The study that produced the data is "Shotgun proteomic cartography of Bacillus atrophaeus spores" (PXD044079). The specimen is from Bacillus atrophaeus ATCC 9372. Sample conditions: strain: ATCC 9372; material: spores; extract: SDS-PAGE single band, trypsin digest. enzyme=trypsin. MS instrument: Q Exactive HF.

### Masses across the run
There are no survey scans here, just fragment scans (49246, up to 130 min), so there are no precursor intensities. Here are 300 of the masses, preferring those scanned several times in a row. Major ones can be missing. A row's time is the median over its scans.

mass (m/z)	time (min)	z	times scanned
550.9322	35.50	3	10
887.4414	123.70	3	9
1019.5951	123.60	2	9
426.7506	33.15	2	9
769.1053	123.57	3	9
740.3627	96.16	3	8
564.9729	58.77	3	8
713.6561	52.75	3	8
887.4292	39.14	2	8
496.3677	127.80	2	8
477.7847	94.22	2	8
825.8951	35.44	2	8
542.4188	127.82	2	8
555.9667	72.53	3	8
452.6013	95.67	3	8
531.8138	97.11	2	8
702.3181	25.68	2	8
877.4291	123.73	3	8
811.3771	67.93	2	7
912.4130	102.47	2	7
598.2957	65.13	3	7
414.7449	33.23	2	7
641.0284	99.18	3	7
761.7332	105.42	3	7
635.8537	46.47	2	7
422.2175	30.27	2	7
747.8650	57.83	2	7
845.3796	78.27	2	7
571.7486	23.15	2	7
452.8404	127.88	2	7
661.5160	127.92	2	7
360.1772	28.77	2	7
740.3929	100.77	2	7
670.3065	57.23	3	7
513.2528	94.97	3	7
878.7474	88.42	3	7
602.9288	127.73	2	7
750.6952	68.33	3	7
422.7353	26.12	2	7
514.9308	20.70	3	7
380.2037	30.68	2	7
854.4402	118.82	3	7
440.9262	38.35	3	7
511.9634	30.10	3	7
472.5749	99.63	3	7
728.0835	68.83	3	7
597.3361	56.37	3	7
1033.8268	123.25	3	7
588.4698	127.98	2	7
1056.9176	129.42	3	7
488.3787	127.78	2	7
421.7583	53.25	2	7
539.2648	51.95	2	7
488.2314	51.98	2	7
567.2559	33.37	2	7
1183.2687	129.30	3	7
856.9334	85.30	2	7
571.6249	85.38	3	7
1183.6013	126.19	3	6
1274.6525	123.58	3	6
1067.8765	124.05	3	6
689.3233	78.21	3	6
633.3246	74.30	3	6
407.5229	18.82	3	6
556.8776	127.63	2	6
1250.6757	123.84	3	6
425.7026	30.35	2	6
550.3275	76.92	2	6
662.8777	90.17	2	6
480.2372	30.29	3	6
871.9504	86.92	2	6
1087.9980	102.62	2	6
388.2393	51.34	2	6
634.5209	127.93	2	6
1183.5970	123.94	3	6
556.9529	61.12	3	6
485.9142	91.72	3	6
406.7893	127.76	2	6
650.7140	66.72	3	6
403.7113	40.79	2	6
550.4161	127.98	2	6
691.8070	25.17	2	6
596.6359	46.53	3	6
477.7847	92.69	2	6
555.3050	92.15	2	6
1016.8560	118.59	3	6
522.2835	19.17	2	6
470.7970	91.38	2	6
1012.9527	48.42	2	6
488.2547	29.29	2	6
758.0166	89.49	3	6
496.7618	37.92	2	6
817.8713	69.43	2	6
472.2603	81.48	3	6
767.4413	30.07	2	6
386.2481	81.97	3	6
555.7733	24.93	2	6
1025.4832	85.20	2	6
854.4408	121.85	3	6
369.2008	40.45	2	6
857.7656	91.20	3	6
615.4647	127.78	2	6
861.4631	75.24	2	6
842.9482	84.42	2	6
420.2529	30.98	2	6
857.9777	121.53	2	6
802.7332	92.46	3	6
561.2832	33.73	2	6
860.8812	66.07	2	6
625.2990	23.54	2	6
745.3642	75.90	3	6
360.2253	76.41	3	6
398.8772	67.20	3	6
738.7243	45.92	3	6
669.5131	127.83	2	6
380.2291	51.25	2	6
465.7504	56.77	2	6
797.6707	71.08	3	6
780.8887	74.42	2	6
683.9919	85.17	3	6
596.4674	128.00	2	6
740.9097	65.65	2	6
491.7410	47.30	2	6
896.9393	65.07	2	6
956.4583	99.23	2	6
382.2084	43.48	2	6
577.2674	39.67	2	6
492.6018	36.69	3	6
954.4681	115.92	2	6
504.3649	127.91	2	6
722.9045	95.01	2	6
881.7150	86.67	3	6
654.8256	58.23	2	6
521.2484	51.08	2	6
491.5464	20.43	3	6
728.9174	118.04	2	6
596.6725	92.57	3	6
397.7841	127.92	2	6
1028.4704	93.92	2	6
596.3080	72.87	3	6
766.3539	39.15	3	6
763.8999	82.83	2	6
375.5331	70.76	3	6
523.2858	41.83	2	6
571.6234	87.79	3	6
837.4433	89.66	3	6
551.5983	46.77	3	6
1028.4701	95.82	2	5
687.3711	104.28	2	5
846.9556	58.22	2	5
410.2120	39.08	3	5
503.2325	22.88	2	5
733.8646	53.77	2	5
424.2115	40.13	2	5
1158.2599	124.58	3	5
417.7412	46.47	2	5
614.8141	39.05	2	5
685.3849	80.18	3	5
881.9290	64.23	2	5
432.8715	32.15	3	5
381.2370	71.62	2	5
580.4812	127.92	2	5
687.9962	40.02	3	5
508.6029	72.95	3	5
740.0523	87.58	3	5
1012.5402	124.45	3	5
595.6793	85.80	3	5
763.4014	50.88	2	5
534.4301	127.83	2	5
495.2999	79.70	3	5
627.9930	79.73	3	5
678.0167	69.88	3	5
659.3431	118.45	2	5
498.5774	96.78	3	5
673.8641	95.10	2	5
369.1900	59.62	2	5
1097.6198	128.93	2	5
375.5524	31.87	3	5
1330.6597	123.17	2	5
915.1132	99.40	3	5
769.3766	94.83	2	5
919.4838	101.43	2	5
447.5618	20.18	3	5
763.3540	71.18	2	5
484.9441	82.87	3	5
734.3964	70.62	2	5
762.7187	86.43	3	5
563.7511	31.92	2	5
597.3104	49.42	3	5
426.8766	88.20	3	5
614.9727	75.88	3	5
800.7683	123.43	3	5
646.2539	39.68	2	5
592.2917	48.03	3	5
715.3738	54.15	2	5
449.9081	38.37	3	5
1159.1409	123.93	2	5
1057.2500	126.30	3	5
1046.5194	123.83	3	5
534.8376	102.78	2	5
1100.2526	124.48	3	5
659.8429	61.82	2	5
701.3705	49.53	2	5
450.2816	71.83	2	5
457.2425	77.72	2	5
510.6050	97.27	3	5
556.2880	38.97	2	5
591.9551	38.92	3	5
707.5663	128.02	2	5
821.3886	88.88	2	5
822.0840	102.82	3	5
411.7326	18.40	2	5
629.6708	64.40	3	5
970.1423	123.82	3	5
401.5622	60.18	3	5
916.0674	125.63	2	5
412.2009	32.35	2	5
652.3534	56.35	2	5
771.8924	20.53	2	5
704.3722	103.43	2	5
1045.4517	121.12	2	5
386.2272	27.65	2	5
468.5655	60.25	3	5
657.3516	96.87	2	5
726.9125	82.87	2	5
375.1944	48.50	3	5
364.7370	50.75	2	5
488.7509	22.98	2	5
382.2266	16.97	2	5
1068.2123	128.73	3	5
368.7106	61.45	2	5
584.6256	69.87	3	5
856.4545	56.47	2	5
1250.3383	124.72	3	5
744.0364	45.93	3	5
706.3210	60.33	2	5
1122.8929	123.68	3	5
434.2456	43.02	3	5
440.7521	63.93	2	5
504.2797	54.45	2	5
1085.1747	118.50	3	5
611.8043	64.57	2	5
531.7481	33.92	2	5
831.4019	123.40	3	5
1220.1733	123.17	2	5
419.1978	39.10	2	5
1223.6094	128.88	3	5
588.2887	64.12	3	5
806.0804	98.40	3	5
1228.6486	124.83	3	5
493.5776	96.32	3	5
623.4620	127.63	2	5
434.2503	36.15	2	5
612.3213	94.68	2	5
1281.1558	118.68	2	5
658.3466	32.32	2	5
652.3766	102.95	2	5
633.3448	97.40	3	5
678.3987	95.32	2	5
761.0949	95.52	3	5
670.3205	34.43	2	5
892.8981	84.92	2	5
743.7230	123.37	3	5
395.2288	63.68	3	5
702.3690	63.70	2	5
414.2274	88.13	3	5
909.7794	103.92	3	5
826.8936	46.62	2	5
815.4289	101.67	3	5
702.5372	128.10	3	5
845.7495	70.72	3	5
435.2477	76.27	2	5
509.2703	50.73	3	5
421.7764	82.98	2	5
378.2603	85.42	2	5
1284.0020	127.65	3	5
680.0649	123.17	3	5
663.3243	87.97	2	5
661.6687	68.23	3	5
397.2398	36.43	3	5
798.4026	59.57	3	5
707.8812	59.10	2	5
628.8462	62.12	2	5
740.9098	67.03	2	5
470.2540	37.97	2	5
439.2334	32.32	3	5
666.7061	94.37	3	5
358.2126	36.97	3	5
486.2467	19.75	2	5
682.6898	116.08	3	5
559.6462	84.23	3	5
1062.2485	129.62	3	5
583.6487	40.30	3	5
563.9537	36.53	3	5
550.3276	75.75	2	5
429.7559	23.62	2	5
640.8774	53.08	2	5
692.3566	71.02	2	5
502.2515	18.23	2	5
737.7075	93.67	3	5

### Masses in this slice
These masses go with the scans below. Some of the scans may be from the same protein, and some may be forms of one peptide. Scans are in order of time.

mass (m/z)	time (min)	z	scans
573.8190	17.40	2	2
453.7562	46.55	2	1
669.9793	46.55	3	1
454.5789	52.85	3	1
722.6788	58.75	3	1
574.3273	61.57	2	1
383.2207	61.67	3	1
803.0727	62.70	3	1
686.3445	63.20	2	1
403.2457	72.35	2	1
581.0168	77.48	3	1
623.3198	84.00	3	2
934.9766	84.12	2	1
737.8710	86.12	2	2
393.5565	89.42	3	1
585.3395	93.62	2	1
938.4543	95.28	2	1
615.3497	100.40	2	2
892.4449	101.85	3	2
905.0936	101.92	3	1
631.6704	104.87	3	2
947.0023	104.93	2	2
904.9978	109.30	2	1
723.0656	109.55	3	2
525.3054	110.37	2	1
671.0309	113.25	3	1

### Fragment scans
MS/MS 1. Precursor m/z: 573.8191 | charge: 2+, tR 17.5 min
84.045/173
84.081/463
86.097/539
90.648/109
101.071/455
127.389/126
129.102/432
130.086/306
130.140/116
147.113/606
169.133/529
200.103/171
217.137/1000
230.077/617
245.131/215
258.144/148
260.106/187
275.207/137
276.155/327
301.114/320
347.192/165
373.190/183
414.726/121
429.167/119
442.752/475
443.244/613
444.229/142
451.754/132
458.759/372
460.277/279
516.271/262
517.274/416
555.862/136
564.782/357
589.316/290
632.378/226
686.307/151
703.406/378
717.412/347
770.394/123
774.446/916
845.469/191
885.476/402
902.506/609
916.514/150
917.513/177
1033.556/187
Fragment annotation:
- y1 +K, 147.113
- y2 +K, 275.207
- y6, 632.378
- y7 +A, 703.406
- y8 +A, 774.446
- y9 +Q, 902.506
- y9 2+, 451.754
- y10 +M, 1033.556
- y10 2+, 517.274
- b2 +IM, 245.131
- b3 +Q, 373.190
- b4 +A, 444.229
- y1-H2O, 129.102
- y1-NH3, 130.086
- y9-NH3, 885.476
- y9-H2O 2+, 442.752
- y9-NH3 2+, 443.244
- a2, 217.137
- int QA, 200.103
- int MQ, 260.106
- imm. Q-NH3, 84.045
- imm. K-NH3, 84.081
- imm. L/I, 86.097
- imm. Q, 101.071
Peptide matches: {"IMQAASGNVKK": 0.99}
Likely co-fragmented peptide: NDAQKELAEK (2+, m/z 573.29): b2 230.077, y2 276.155, b3 301.114, y3 347.192, y4 460.277, y5 589.316, b6 686.307, y6 717.412, y7 845.469, y8 916.514

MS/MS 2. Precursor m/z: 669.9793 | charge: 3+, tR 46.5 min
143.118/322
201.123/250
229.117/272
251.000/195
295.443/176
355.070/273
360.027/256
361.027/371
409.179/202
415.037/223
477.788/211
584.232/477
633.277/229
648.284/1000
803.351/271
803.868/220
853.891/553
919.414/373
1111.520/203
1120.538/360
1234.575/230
Fragment annotation:
- y9, 1120.538
- y10 +N, 1234.575
- y13 2+ +ENQ, 803.351
- y14 2+ +T, 853.891
- y15 2+ +M, 919.414
- a2, 143.118
Peptide matches: {"GLMTENQNPKENSFNER": 0.90}

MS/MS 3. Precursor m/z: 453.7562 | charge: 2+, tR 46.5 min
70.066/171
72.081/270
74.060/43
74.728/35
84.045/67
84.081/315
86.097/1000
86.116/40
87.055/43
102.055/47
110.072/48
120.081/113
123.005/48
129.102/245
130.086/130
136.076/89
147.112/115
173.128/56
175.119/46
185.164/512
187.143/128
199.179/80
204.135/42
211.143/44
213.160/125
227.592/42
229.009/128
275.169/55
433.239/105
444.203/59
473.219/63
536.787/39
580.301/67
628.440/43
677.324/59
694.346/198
Fragment annotation:
- y1 +K, 147.112
- y2 +G, 204.135
- y3 +A, 275.169
- y5 +GT, 433.239
- y6 +F, 580.301
- y7 +N, 694.346
- b2 +IV, 213.160
- y1-H2O, 129.102
- y1-NH3, 130.086
- y7-NH3, 677.324
- a2, 185.164
- imm. V, 72.081
- imm. T, 74.060
- imm. K-NH3, 84.081
- imm. L/I, 86.097
- imm. N, 87.055
- imm. F, 120.081
Peptide matches: {"IVNFGTAGK": 0.99}

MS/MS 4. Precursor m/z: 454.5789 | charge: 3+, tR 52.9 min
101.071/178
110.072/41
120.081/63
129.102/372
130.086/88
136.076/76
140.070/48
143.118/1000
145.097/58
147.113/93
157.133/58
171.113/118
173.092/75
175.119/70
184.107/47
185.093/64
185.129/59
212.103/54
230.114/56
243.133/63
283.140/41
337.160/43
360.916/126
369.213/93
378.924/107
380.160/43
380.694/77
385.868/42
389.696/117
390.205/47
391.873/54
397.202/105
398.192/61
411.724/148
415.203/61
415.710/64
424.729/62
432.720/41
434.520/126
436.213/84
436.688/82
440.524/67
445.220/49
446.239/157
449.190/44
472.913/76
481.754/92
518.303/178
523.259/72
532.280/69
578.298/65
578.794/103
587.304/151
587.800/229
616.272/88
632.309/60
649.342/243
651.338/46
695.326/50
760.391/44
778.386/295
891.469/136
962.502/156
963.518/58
Fragment annotation:
- y1 +K, 147.113
- y4 +TNR, 518.303
- y5 +M, 649.342
- y6 +E, 778.386
- y6 2+, 389.696
- y7 +L, 891.469
- y7 2+, 446.239
- y8 +A, 962.502
- y8 2+, 481.754
- y9 2+ +T, 532.280
- b2 +GI, 171.113
- y1-H2O, 129.102
- y1-NH3, 130.086
- y6-H2O 2+, 380.694
- y10-H2O 2+, 587.304
- y10-NH3 2+, 587.800
- a2, 143.118
- int TA-CO, 145.097
- int AL-CO, 157.133
- int TA, 173.092
- int AL, 185.129
- int QT-H2O, 212.103
- int QT, 230.114
- int LE, 243.133
- imm. Q, 101.071
Peptide matches: {"GIQTALEMTNRK": 0.99}

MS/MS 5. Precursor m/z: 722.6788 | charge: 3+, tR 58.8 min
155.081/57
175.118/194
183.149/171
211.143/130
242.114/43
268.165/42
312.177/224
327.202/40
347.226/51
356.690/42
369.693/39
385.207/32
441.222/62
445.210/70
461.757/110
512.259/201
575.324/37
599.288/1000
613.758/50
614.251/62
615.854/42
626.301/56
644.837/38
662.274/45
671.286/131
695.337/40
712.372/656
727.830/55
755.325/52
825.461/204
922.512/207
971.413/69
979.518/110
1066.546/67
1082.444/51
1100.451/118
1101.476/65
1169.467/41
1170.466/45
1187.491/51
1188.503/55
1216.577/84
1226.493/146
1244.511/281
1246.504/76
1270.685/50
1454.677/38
Fragment annotation:
- y1 +R, 175.118
- y2 +H, 312.177
- y3 +E, 441.222
- y4 +A, 512.259
- y5 +S, 599.288
- y6 +I, 712.372
- y6 2+, 356.690
- y7 +L, 825.461
- y8 +P, 922.512
- y8 2+, 461.757
- y9 +G, 979.518
- y10 +S, 1066.546
- b6, 626.301
- b9 +EDT, 971.413
- b10 +E, 1100.451
- b11 +S, 1187.491
- b12 +G, 1244.511
- b13 2+ +P, 671.286
- b14 2+ +L, 727.830
- y6-NH3, 695.337
- b10-H2O, 1082.444
- b11-H2O, 1169.467
- b11-NH3, 1170.466
- b12-H2O, 1226.493
- b12-H2O 2+, 613.758
- b12-NH3 2+, 614.251
- b13-H2O 2+, 662.274
- int GP, 155.081
- int PL-CO, 183.149
- int PL, 211.143
- int SGP, 242.114
- int GPL, 268.165
- b11 isotope, 1188.503
Peptide matches: {"LGNGFHEDTESGPLISAEHR": 0.99}

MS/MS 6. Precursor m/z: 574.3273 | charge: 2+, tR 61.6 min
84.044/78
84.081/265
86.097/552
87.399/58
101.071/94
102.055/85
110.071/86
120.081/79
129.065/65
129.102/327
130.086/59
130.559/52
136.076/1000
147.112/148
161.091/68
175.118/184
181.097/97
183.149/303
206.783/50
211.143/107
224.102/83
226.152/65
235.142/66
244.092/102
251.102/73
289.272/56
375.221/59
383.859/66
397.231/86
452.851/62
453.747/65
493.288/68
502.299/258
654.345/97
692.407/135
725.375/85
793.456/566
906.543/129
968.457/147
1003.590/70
Fragment annotation:
- y1 +R, 175.118
- y5, 692.407
- y6 +T, 793.456
- y6 2+, 397.231
- y7 +I, 906.543
- y8 +P, 1003.590
- y8 2+, 502.299
- b3-H2O, 224.102
- imm. E-H2O, 84.044
- imm. K-NH3, 84.081
- imm. L/I, 86.097
- imm. E, 102.055
- imm. F, 120.081
Peptide matches: {"GSPITFEIKR": 0.99}

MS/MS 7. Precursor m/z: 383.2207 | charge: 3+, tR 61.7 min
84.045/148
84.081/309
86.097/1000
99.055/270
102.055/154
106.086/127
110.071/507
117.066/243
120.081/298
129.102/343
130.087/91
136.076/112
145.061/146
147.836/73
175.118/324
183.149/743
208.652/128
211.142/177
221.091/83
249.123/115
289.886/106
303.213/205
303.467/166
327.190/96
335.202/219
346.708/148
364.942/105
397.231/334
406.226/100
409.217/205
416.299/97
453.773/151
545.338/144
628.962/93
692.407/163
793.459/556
Same neutral mass as scan 6, at another charge and at about the same time. Shared peaks include scan 6's y1, y5, y6 and y6 2+.
Fragment annotation:
- y1 +R, 175.118
- y2 +K, 303.213
- y3 +I, 416.299
- y3 2+, 208.652
- y4 +E, 545.338
- y5 +F, 692.407
- y5 2+, 346.708
- y6 +T, 793.459
- y6 2+, 397.231
- y7 2+ +I, 453.773
- y8 3+ +P, 335.202
- b2 +GS, 145.061
- a2, 117.066
- int PI-CO, 183.149
- int PI, 211.142
- int TF, 249.123
- imm. E-H2O, 84.045
- imm. K-NH3, 84.081
- imm. L/I, 86.097
- imm. E, 102.055
- imm. F, 120.081
Peptide matches: {"GSPITFEIKR": 0.99}

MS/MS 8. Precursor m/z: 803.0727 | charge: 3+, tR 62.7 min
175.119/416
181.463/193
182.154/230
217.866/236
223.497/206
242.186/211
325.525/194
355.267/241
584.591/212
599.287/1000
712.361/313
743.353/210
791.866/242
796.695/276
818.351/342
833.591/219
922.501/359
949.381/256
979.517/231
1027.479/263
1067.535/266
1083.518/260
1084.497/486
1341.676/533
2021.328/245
Against scan 5, the neutral mass is about 241.18 Da heavier. Shared peaks include scan 5's y1, y5, y6, y8 and y9. Shifted by that mass, divided by the ion's charge: that scan's b13 2+ to 791.866 (b15 2+ here).
Fragment annotation:
- y1 +R, 175.119
- y5, 599.287
- y6 +I, 712.361
- y8 +PL, 922.501
- y9 +G, 979.517
- y20 2+, 1083.518
- b2 +IK, 242.186
- b3 +L, 355.267
- b14 2+, 743.353
- b15 2+ +P, 791.866
Peptide matches: {"IKLGNGFHEDTESGPLISAEHR": 0.90}

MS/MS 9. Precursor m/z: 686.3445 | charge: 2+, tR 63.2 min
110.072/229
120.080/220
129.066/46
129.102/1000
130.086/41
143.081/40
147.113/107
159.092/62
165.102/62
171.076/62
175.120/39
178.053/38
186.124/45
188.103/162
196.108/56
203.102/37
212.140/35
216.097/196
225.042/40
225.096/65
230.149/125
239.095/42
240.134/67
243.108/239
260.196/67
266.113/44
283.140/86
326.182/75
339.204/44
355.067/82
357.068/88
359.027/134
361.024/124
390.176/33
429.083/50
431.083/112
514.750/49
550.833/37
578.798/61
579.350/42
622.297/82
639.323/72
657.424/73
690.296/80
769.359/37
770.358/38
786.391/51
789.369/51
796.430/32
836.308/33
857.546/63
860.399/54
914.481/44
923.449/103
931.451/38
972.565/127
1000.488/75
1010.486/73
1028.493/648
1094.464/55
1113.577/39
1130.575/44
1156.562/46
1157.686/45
Fragment annotation:
- y2 +HS, 243.108
- y3 +F, 390.176
- y5 +NW, 690.296
- y6 +V, 789.369
- y7 +A, 860.399
- y9 +PA, 1028.493
- y9 2+, 514.750
- y10 2+ +K, 578.798
- b2 +NT, 216.097
- b8, 796.430
- y2-H2O, 225.096
- y9-H2O, 1010.486
- b3-H2O, 326.182
- a2, 188.103
- int PAA, 240.134
- int PAAV, 339.204
- int PAAVNW, 639.323
- imm. H, 110.072
- imm. F, 120.080
- imm. W, 159.092
Peptide matches: {"NTKPAAVNWFHS": 0.99}
Likely co-fragmented peptide: TNGKDSIGINIIK (2+, m/z 686.89): y1 147.113, y2 260.196, y6 657.424, y8 857.546, y9 972.565, y11 1157.686

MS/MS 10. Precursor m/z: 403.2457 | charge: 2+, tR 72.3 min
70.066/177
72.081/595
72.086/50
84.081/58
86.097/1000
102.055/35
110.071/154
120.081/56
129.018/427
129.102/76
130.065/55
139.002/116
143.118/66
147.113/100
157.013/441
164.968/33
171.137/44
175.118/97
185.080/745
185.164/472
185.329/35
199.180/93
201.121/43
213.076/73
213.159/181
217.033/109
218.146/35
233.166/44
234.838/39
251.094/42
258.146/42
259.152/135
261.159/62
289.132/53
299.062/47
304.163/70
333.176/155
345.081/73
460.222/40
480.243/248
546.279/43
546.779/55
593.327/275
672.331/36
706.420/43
Fragment annotation:
- y1 +K, 147.113
- y3 +GE, 333.176
- y4 +F, 480.243
- y5 +I, 593.327
- b2 +VL, 213.159
- y1-H2O, 129.102
- y2-H2O, 258.146
- a2, 185.164
- int IF-CO, 233.166
- int IF, 261.159
- imm. V, 72.081
- imm. K-NH3, 84.081
- imm. L/I, 86.097
- imm. E, 102.055
- imm. F, 120.081
Peptide matches: {"VLIFGEK": 0.99}

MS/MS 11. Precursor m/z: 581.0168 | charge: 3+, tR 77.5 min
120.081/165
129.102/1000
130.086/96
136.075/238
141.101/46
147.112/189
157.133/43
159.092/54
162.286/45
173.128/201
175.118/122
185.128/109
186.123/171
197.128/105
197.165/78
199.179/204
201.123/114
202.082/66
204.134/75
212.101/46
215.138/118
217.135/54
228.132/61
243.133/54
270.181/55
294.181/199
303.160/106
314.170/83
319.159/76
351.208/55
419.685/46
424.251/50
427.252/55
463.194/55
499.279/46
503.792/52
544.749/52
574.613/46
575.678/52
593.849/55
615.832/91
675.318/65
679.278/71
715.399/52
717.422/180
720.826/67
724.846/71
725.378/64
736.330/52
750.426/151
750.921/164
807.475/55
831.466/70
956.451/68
Fragment annotation:
- y1 +K, 147.112
- y2 +F, 294.181
- y3 2+ +V, 197.128
- y6 +PNI, 717.422
- y7 +N, 831.466
- y11 2+, 593.849
- y14 2+ +ALE, 750.426
- y1-H2O, 129.102
- y1-NH3, 130.086
- int LGG, 228.132
- int ALE, 314.170
- int PNIV, 424.251
- int IALE, 427.252
- imm. F, 120.081
- y14 2+ isotope, 750.921
Peptide matches: {"KIALELGGKNPNIVFK": 0.90}

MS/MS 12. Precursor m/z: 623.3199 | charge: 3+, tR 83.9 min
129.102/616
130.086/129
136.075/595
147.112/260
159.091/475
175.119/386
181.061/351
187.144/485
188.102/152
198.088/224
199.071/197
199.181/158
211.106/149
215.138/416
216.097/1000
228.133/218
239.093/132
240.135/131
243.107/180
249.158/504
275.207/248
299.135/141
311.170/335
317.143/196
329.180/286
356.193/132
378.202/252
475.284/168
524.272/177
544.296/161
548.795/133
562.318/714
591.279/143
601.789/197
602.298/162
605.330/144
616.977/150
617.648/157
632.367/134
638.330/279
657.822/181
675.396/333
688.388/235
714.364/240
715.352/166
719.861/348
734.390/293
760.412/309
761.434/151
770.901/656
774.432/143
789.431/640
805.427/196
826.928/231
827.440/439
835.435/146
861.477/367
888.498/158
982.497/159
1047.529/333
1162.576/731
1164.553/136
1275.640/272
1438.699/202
Fragment annotation:
- y1 +K, 147.112
- y2 +K, 275.207
- y4 +AE, 475.284
- y5 +S, 562.318
- y6 +I, 675.396
- y7 +W, 861.477
- y9 +GE, 1047.529
- y9 2+, 524.272
- y10 +D, 1162.576
- y11 +I, 1275.640
- y11 2+, 638.330
- y12 +Y, 1438.699
- y12 2+, 719.861
- y14 2+ +TL, 826.928
- b2 +SQ, 216.097
- b3 +T, 317.143
- y1-H2O, 129.102
- y1-NH3, 130.086
- y5-H2O, 544.296
- b2-H2O, 198.088
- b2-NH3, 199.071
- b3-H2O, 299.135
- a2, 188.102
- precursor-NH3 3+, 617.648
- int TL-CO, 187.144
- int TL, 215.138
- int AEK-H2O, 311.170
- int AEK, 329.180
- int TLY, 378.202
- imm. Y, 136.075
- imm. W, 159.091
Peptide matches: {"SQTLYIDGEWISAEKK": 0.99}

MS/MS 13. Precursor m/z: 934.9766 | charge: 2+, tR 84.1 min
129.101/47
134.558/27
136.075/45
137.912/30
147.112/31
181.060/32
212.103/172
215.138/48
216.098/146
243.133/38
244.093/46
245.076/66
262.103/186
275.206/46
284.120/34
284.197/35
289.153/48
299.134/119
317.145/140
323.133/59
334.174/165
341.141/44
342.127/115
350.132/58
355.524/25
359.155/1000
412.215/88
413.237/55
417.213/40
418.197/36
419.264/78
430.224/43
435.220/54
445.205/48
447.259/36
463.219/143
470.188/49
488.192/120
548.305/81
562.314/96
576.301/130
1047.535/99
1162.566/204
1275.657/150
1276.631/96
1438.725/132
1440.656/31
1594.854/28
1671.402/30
Fragment annotation:
- y1 +K, 147.112
- y2 +K, 275.206
- y5 +SAE, 562.314
- y9, 1047.535
- y10 +D, 1162.566
- y11 +I, 1275.657
- y12 +Y, 1438.725
- b2 +SQ, 216.098
- b3 +T, 317.145
- b4 +L, 430.224
- y1-H2O, 129.101
- b3-H2O, 299.134
- b4-H2O, 412.215
- a3, 289.153
- imm. Y, 136.075
Peptide matches: {"SQTLYIDGEWISAEKK selected as M+1": 0.99}

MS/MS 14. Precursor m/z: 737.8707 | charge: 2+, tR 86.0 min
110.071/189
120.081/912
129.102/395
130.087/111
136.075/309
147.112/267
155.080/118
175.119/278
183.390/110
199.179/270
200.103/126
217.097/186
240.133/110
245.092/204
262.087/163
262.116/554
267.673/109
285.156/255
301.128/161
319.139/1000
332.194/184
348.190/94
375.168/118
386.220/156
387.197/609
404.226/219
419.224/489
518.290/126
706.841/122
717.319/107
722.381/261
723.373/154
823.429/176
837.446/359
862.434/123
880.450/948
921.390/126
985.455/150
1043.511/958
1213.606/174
Fragment annotation:
- y1 +K, 147.112
- y3 +GQ, 332.194
- y4 +S, 419.224
- y5 +V, 518.290
- y7 +GF, 722.381
- y8 +T, 823.429
- y9 +G, 880.450
- y10 +Y, 1043.511
- y12 +GL, 1213.606
- b2 +FN, 262.116
- b3 +G, 319.139
- y1-H2O, 129.102
- y1-NH3, 130.087
- y9-H2O, 862.434
- b2-NH3, 245.092
- b3-H2O, 301.128
- int NGL, 285.156
- imm. F, 120.081
- imm. Y, 136.075
Peptide matches: {"FNGLYGTGFVSGQK": 0.99}

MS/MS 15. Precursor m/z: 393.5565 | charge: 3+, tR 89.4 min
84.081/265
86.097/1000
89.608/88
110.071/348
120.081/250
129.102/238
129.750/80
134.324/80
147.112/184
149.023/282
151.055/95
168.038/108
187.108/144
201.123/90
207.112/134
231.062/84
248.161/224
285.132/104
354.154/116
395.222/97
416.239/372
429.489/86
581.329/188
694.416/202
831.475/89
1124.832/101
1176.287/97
Fragment annotation:
- y1 +K, 147.112
- y2 +T, 248.161
- y3 +F, 395.222
- y5 +SV, 581.329
- y6 +I, 694.416
- y7 +H, 831.475
- y7 2+, 416.239
- b2 +LS, 201.123
- y1-H2O, 129.102
- int SV, 187.108
- int FH, 285.132
- imm. K-NH3, 84.081
- imm. L/I, 86.097
- imm. H, 110.071
- imm. F, 120.081
Peptide matches: {"LSFHISVFTK": 0.99}

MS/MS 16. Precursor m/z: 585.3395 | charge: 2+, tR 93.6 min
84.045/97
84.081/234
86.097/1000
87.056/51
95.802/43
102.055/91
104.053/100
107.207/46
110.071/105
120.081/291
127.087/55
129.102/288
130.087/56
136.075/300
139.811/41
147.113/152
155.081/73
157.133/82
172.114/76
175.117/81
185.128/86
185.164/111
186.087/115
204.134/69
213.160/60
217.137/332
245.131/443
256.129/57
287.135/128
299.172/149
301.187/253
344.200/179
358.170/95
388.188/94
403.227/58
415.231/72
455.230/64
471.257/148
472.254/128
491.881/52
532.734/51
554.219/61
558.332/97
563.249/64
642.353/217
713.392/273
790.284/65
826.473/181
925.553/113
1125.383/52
Fragment annotation:
- y1 +K, 147.113
- y2 +G, 204.134
- y3 +P, 301.187
- y4 +N, 415.231
- y5 +G, 472.254
- y7 +GL, 642.353
- y8 +A, 713.392
- y9 +L, 826.473
- y10 +V, 925.553
- b2 +ML, 245.131
- b3 +V, 344.200
- y1-H2O, 129.102
- y1-NH3, 130.087
- y5-NH3, 455.230
- a2, 217.137
- int PG-CO, 127.087
- int PG, 155.081
- int LA-CO, 157.133
- int LA, 185.128
- int LV-CO, 185.164
- int LV, 213.160
- int AGLG, 299.172
- imm. K-NH3, 84.081
- imm. L/I, 86.097
- imm. N, 87.056
- imm. M, 104.053
Peptide matches: {"MLVLAGLGNPGK": 0.99}

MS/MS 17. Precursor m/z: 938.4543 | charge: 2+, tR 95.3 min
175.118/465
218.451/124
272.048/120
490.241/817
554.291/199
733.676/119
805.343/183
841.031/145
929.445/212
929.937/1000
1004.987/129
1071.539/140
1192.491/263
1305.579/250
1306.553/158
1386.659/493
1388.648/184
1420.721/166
Fragment annotation:
- y1 +R, 175.118
- y9, 1071.539
- y12 +EGE, 1386.659
- b4, 490.241
- b7 +EGE, 805.343
- b10 +WSN, 1192.491
- b11 +L, 1305.579
- y5-NH3, 554.291
- precursor-H2O 2+, 929.445
- precursor-NH3 2+, 929.937
Peptide matches: {"RAFDEGEWSNLPGLER": 0.90}

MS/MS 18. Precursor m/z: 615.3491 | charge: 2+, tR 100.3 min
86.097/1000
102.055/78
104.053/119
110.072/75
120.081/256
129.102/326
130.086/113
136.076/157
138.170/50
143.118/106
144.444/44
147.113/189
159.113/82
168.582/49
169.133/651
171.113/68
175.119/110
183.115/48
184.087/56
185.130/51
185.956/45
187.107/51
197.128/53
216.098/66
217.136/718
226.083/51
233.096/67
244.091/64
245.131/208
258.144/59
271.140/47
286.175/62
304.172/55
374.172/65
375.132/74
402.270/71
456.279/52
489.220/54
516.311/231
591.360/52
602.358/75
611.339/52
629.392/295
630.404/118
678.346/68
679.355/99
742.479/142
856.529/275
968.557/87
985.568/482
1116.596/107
Fragment annotation:
- y1 +K, 147.113
- y4 +GVV, 402.270
- y5 +N, 516.311
- y6 +L, 629.392
- y7 +L, 742.479
- y8 +N, 856.529
- y9 +E, 985.568
- y10 +M, 1116.596
- b2 +IM, 245.131
- b3 +E, 374.172
- y1-H2O, 129.102
- y1-NH3, 130.086
- y9-NH3, 968.557
- a2, 217.136
- int EN-CO, 216.098
- int EN-H2O, 226.083
- int EN, 244.091
- int NGV, 271.140
- int MEN, 375.132
- imm. L/I, 86.097
- imm. E, 102.055
- imm. M, 104.053
Peptide matches: {"IMENLLNGVVK": 0.99}

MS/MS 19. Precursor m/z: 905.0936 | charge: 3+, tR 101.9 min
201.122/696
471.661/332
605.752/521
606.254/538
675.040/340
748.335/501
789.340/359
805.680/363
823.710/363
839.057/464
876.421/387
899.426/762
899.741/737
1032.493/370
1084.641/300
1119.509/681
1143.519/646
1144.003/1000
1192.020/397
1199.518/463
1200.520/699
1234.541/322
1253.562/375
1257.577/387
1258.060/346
Fragment annotation:
- y9, 1032.493
- y10 +S, 1119.509
- y20 2+, 1143.519
- y21 2+ +N, 1200.520
- b2 +SI, 201.122
- b22 2+, 1234.541
- y21-NH3 2+, 1192.020
- precursor-NH3 3+, 899.426
Peptide matches: {"SIINPFNQEEIATVSEGEREDAVK plus a calcium ion in place of two protons (+37.947 Da), site not determined": 0.40}

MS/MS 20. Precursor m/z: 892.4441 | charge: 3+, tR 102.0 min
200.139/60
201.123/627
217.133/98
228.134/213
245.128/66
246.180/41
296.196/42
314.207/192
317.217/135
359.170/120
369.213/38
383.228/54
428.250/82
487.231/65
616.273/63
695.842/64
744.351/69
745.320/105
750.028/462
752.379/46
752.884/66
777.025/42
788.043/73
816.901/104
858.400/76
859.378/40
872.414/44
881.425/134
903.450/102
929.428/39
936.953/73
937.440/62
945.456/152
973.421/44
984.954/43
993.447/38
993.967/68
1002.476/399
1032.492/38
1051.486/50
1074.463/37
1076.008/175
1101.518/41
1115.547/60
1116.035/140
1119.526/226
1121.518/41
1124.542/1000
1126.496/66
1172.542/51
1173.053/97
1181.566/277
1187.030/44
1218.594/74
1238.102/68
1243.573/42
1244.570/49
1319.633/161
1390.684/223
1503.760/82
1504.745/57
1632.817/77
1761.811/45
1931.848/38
Fragment annotation:
- y2 +VK, 246.180
- y3 +A, 317.217
- y8, 903.450
- y9 +E, 1032.492
- y10 +S, 1119.526
- y11 +V, 1218.594
- y12 +T, 1319.633
- y13 +A, 1390.684
- y13 2+, 695.842
- y14 +I, 1503.760
- y14 2+, 752.379
- y15 +E, 1632.817
- y15 2+, 816.901
- y16 2+ +E, 881.425
- y17 2+ +Q, 945.456
- y18 2+ +N, 1002.476
- y19 2+ +F, 1076.008
- y20 2+ +P, 1124.542
- y21 2+ +N, 1181.566
- y21 3+, 788.043
- y22 2+ +I, 1238.102
- b2 +SI, 201.123
- b3 +I, 314.207
- b4 +N, 428.250
- y10-H2O, 1101.518
- y16-H2O 2+, 872.414
- y18-NH3 2+, 993.967
- y21-NH3 2+, 1173.053
- b3-H2O, 296.196
- int IN-CO, 200.139
- int PF-CO, 217.133
- int IN, 228.134
- int PF, 245.128
- int NPF, 359.170
- int PFNQ, 487.231
- int PFNQE, 616.273
- y14 2+ isotope, 752.884
Peptide matches: {"SIINPFNQEEIATVSEGEREDAVK": 0.99}

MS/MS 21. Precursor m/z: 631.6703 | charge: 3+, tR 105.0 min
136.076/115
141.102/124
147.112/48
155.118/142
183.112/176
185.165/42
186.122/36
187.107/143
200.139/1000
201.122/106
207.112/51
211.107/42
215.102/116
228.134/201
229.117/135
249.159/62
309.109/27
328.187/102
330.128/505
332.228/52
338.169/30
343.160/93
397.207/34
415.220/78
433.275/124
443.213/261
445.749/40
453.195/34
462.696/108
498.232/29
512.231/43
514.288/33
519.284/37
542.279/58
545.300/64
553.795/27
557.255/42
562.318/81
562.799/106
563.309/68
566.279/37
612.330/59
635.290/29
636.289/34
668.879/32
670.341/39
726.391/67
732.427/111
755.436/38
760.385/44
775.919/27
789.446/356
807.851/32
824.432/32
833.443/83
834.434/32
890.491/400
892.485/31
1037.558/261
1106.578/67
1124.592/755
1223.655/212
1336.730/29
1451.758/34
Fragment annotation:
- y1 +K, 147.112
- y3 +GK, 332.228
- y4 +T, 433.275
- y5 +E, 562.318
- y7 +GI, 732.427
- y8 +G, 789.446
- y9 +T, 890.491
- y9 2+, 445.749
- y10 +F, 1037.558
- y10 2+, 519.284
- y11 +S, 1124.592
- y11 2+, 562.799
- y12 +V, 1223.655
- y12 2+, 612.330
- y13 +L, 1336.730
- y13 2+, 668.879
- y14 +D, 1451.758
- y14 2+, 726.391
- y15 2+ +V, 775.919
- y16 2+ +D, 833.443
- b2 +NI, 228.134
- b3 +D, 343.160
- b5 +VD, 557.255
- b6 +L, 670.341
- y11-H2O, 1106.578
- y11-H2O 2+, 553.795
- y16-H2O 2+, 824.432
- b2-NH3, 211.107
- a2, 200.139
- int GK, 186.122
- int VS, 187.107
- int ID-CO, 201.122
- int DV, 215.102
- int ID, 229.117
- int IDV, 328.187
- int DVD, 330.128
- int DLVS, 415.220
- int IDVD, 443.213
Peptide matches: {"NIDVDLVSFTGGIETGKK": 0.99}

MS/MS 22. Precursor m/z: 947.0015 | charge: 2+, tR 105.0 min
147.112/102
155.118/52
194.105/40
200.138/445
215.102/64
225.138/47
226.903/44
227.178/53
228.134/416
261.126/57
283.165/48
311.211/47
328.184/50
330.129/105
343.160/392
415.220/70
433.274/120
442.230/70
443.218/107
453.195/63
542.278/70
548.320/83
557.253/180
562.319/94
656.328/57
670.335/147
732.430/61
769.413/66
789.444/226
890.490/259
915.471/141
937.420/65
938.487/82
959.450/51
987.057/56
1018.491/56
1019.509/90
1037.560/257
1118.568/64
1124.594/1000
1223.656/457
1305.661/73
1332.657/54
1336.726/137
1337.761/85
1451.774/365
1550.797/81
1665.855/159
The same neutral mass as scan 21, in a different charge state and at about the same time. Shared peaks include scan 21's y7, y8, y9, y10, y11, y12, y13 and y14.
Fragment annotation:
- y1 +K, 147.112
- y4 +TGK, 433.274
- y5 +E, 562.319
- y7 +GI, 732.430
- y8 +G, 789.444
- y9 +T, 890.490
- y10 +F, 1037.560
- y11 +S, 1124.594
- y12 +V, 1223.656
- y13 +L, 1336.726
- y14 +D, 1451.774
- y16 +DV, 1665.855
- b2 +NI, 228.134
- b3 +D, 343.160
- b4 +V, 442.230
- b5 +D, 557.253
- b6 +L, 670.335
- b7 +V, 769.413
- a2, 200.138
- precursor-NH3 2+, 938.487
- int DV, 215.102
- int IDV, 328.184
- int DVD, 330.129
- int DLVS, 415.220
Peptide matches: {"NIDVDLVSFTGGIETGKK": 0.99}

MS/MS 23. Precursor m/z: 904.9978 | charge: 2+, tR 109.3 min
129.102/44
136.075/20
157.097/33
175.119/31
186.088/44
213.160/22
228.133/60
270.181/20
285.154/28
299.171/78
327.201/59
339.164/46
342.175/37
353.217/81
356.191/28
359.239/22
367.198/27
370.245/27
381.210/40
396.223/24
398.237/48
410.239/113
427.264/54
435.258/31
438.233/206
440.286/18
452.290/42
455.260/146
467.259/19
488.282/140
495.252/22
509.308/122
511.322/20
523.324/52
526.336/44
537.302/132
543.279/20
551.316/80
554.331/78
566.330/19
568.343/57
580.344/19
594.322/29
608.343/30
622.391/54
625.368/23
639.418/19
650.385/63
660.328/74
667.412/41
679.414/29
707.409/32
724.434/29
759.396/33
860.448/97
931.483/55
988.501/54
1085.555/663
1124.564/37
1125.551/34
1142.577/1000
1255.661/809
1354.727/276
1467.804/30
Fragment annotation:
- y1 +R, 175.119
- y3 +LA, 359.239
- y4 +E, 488.282
- y6 +GD, 660.328
- y7 +V, 759.396
- y8 +T, 860.448
- y9 +A, 931.483
- y10 +G, 988.501
- y11 +P, 1085.555
- y11 2+, 543.279
- y12 +G, 1142.577
- y13 +L, 1255.661
- y14 +V, 1354.727
- y15 +L, 1467.804
- b2 +GV, 157.097
- b3 +A, 228.133
- b4 +N, 342.175
- b5 +L, 455.260
- b6 +V, 554.331
- b7 +L, 667.412
- b8 +G, 724.434
- y12-H2O, 1124.564
- y12-NH3, 1125.551
- b5-NH3, 438.233
- b6-NH3, 537.302
- b7-NH3, 650.385
- b8-NH3, 707.409
- a2, 129.102
- a5, 427.264
- a6, 526.336
- a7, 639.418
- int AN, 186.088
- int LV, 213.160
- int VLG, 270.181
- int VAN, 285.154
- int ANL, 299.171
- int NLV, 327.201
- int VANL, 398.237
- int NLVL, 440.286
Peptide matches: {"GVANLVLGPGATVGDELAR": 0.99}

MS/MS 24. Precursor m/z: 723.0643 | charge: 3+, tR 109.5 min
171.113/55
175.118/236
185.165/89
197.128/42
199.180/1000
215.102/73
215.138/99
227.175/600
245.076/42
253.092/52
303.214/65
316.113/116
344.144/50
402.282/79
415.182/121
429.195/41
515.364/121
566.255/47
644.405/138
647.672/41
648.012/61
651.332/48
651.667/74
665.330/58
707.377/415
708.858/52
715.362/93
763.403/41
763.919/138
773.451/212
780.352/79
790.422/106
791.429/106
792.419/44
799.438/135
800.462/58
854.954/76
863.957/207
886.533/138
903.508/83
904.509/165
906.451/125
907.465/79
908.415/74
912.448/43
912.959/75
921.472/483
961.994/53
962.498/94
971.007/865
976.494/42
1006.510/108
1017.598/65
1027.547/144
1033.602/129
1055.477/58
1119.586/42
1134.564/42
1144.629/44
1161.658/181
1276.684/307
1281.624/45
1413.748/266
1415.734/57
Fragment annotation:
- y1 +R, 175.118
- y2 +K, 303.214
- y3 +V, 402.282
- y4 +I, 515.364
- y5 +E, 644.405
- y6 +E, 773.451
- y7 +L, 886.533
- y8 +F, 1033.602
- y9 +Q, 1161.658
- y10 +D, 1276.684
- y11 +H, 1413.748
- y11 2+, 707.377
- y12 2+ +I, 763.919
- y13 2+ +A, 799.438
- y14 2+ +E, 863.957
- y15 2+ +D, 921.472
- y16 2+ +V, 971.007
- y16 3+, 647.672
- y17 2+ +L, 1027.547
- b2 +LL, 227.175
- b9, 1006.510
- b10 +Q, 1134.564
- y9-NH3, 1144.629
- y13-H2O 2+, 790.422
- y14-H2O 2+, 854.954
- y15-NH3 2+, 912.959
- y16-H2O 2+, 961.994
- y16-NH3 2+, 962.498
- a2, 199.180
- int VD, 215.102
- int DE, 245.076
- int HD, 253.092
- int DEA, 316.113
- int VDE, 344.144
- int VDEA, 415.182
- int DEAI, 429.195
- y16 3+ isotope, 648.012
Peptide matches: {"LLVDEAIHDQFLEEIVKR": 0.99}

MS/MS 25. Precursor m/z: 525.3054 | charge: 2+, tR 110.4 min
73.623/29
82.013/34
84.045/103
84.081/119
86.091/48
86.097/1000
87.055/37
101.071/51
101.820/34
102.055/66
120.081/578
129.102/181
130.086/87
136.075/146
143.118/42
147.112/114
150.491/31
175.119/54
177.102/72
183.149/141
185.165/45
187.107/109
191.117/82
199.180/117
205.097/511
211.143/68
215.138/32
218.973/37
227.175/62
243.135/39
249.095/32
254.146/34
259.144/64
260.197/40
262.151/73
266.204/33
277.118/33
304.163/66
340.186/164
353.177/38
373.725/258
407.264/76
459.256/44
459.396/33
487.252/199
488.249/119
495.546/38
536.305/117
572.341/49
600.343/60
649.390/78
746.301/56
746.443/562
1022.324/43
Fragment annotation:
- y1 +K, 147.112
- y2 +L, 260.197
- y3 +F, 407.264
- y4 +E, 536.305
- y5 +I, 649.390
- y6 +P, 746.443
- y6 2+, 373.725
- b2 +FG, 205.097
- b3 +V, 304.163
- y1-H2O, 129.102
- y1-NH3, 130.086
- a2, 177.102
- int PI-CO, 183.149
- int PI, 211.143
- int IE-CO, 215.138
- int IE, 243.135
- int EF, 277.118
- int PIE, 340.186
- int PIEF, 487.252
- imm. E-H2O, 84.045
- imm. K-NH3, 84.081
- imm. L/I, 86.097
- imm. E, 102.055
- imm. F, 120.081
Peptide matches: {"FGVPIEFLK": 0.99}

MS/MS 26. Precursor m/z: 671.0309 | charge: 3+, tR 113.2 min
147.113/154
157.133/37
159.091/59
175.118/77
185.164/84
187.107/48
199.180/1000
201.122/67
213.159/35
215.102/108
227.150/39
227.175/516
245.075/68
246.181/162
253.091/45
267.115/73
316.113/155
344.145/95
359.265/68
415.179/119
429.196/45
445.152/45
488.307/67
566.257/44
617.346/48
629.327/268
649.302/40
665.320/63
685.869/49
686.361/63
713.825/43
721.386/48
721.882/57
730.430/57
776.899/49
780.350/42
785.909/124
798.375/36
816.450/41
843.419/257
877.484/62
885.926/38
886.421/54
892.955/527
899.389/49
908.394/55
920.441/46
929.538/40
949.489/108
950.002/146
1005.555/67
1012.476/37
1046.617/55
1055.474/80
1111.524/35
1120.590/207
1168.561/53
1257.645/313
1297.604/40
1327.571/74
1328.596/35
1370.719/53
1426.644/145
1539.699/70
Relative to scan 24, the neutral mass is about 156.10 Da lighter. Shared peaks include scan 24's b2. Moved by the same mass: scan 24's y2 to 147.113 (y1 here), y3 to 246.181 (y2 here), y4 to 359.265 (y3 here), y5 to 488.307 (y4 here), y6 to 617.346 (y5 here).
Fragment annotation:
- y1 +K, 147.113
- y2 +V, 246.181
- y3 +I, 359.265
- y4 +E, 488.307
- y5 +E, 617.346
- y6 +L, 730.430
- y8 +QF, 1005.555
- y9 +D, 1120.590
- y10 +H, 1257.645
- y10 2+, 629.327
- y11 +I, 1370.719
- y11 2+, 685.869
- y12 2+ +A, 721.386
- y13 2+ +E, 785.909
- y14 2+ +D, 843.419
- y15 2+ +V, 892.955
- y16 2+ +L, 949.489
- b2 +LL, 227.175
- y13-H2O 2+, 776.899
- a2, 199.180
- int LV-CO, 185.164
- int VD-CO, 187.107
- int LV, 213.159
- int VD, 215.102
- int DE, 245.075
- int HD, 253.091
- int DEA, 316.113
- int VDE, 344.145
- int VDEA, 415.179
- int DEAI, 429.196
- y12 2+ isotope, 721.882
Peptide matches: {"LLVDEAIHDQFLEEIVK": 0.99}

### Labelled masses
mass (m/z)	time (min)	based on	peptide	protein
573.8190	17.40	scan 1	IMQAASGNVKK	Betaine-aldehyde dehydrogenase (A0ABM5M0A5)
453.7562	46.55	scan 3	IVNFGTAGK	Lipoprotein component of the germination receptor B (A0ABM5M1Q7)
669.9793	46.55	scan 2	GLMTENQNPKENSFNER	Lipoprotein component of the germination receptor B (A0ABM5M1Q7)
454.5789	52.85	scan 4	GIQTALEMTNRK	Component of the piezosome (Stressosome) positive regulation of sigma(B) activity in response to salt and heat stress (A0ABM5M4L6)
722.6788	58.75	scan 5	LGNGFHEDTESGPLISAEHR	Betaine-aldehyde dehydrogenase (A0ABM5M0A5)
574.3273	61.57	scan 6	GSPITFEIKR	Lipoprotein component of the germination receptor B (A0ABM5M1Q7)
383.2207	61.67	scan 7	GSPITFEIKR	Lipoprotein component of the germination receptor B (A0ABM5M1Q7)
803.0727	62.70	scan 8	IKLGNGFHEDTESGPLISAEHR	Betaine-aldehyde dehydrogenase (A0ABM5M0A5)
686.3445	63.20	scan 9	NTKPAAVNWFHS	Betaine-aldehyde dehydrogenase (A0ABM5M0A5)
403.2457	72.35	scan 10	VLIFGEK	Lipoprotein component of the germination receptor B (A0ABM5M1Q7)
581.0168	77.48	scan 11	KIALELGGKNPNIVFK	Betaine-aldehyde dehydrogenase (A0ABM5M0A5)
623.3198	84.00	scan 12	SQTLYIDGEWISAEKK	Betaine-aldehyde dehydrogenase (A0ABM5M0A5)
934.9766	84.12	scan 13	SQTLYIDGEWISAEKK selected as M+1	Betaine-aldehyde dehydrogenase (A0ABM5M0A5)
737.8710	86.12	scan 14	FNGLYGTGFVSGQK	pth
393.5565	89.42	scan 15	LSFHISVFTK	Lipoprotein component of the germination receptor B (A0ABM5M1Q7)
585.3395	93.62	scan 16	MLVLAGLGNPGK	pth
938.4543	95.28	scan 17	RAFDEGEWSNLPGLER	Betaine-aldehyde dehydrogenase (A0ABM5M0A5)
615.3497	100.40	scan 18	IMENLLNGVVK	Component of the piezosome (Stressosome) positive regulation of sigma(B) activity in response to salt and heat stress (A0ABM5M4L6)
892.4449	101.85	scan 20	SIINPFNQEEIATVSEGEREDAVK	Betaine-aldehyde dehydrogenase (A0ABM5M0A5)
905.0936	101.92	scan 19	SIINPFNQEEIATVSEGEREDAVK with a calcium ion in place of two protons (+37.947 Da) (unlocalised) (only a guess)	Betaine-aldehyde dehydrogenase (A0ABM5M0A5), if the peptide is right
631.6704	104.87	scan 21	NIDVDLVSFTGGIETGKK	Betaine-aldehyde dehydrogenase (A0ABM5M0A5)
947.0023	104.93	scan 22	NIDVDLVSFTGGIETGKK	Betaine-aldehyde dehydrogenase (A0ABM5M0A5)
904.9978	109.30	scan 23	GVANLVLGPGATVGDELAR	Betaine-aldehyde dehydrogenase (A0ABM5M0A5)
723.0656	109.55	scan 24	LLVDEAIHDQFLEEIVKR	Betaine-aldehyde dehydrogenase (A0ABM5M0A5)
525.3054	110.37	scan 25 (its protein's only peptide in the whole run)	FGVPIEFLK	Glycosyl transferase (General stress protein) (A0ABM5M2L6) (rests on one peptide)
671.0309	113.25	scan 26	LLVDEAIHDQFLEEIVK	Betaine-aldehyde dehydrogenase (A0ABM5M0A5)

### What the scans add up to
- Scans 1, 5, 8, 9, 11, 12, 13, 17, 20, 21, 22, 23, 24 and 26: 12 peptides of Betaine-aldehyde dehydrogenase (BATR1942_13345, A0ABM5M0A5). These scans cover residues 2-17, 21-44, 51-66, 198-260, 289-306, 310-331 and 479-490 of its 490 residues. Scan 19 may belong here too.
- Scans 2, 3, 6, 7, 10 and 15: 5 peptides of Lipoprotein component of the germination receptor B (BATR1942_15795, A0ABM5M1Q7). These scans cover residues 98-104, 246-255, 269-295 and 366-374 of its 374 residues.
- Scans 4 and 18: 2 peptides of Component of the piezosome (Stressosome) positive regulation of sigma(B) activity in response to salt and heat stress (BATR1942_21075, A0ABM5M4L6). These scans cover residues 175-185 and 255-266 of its 272 residues.
- Scans 14 and 16: 2 peptides of Peptidyl-tRNA hydrolase (pth, A0ABN3ZKI4). These scans cover residues 1-12 and 42-55 of its 188 residues.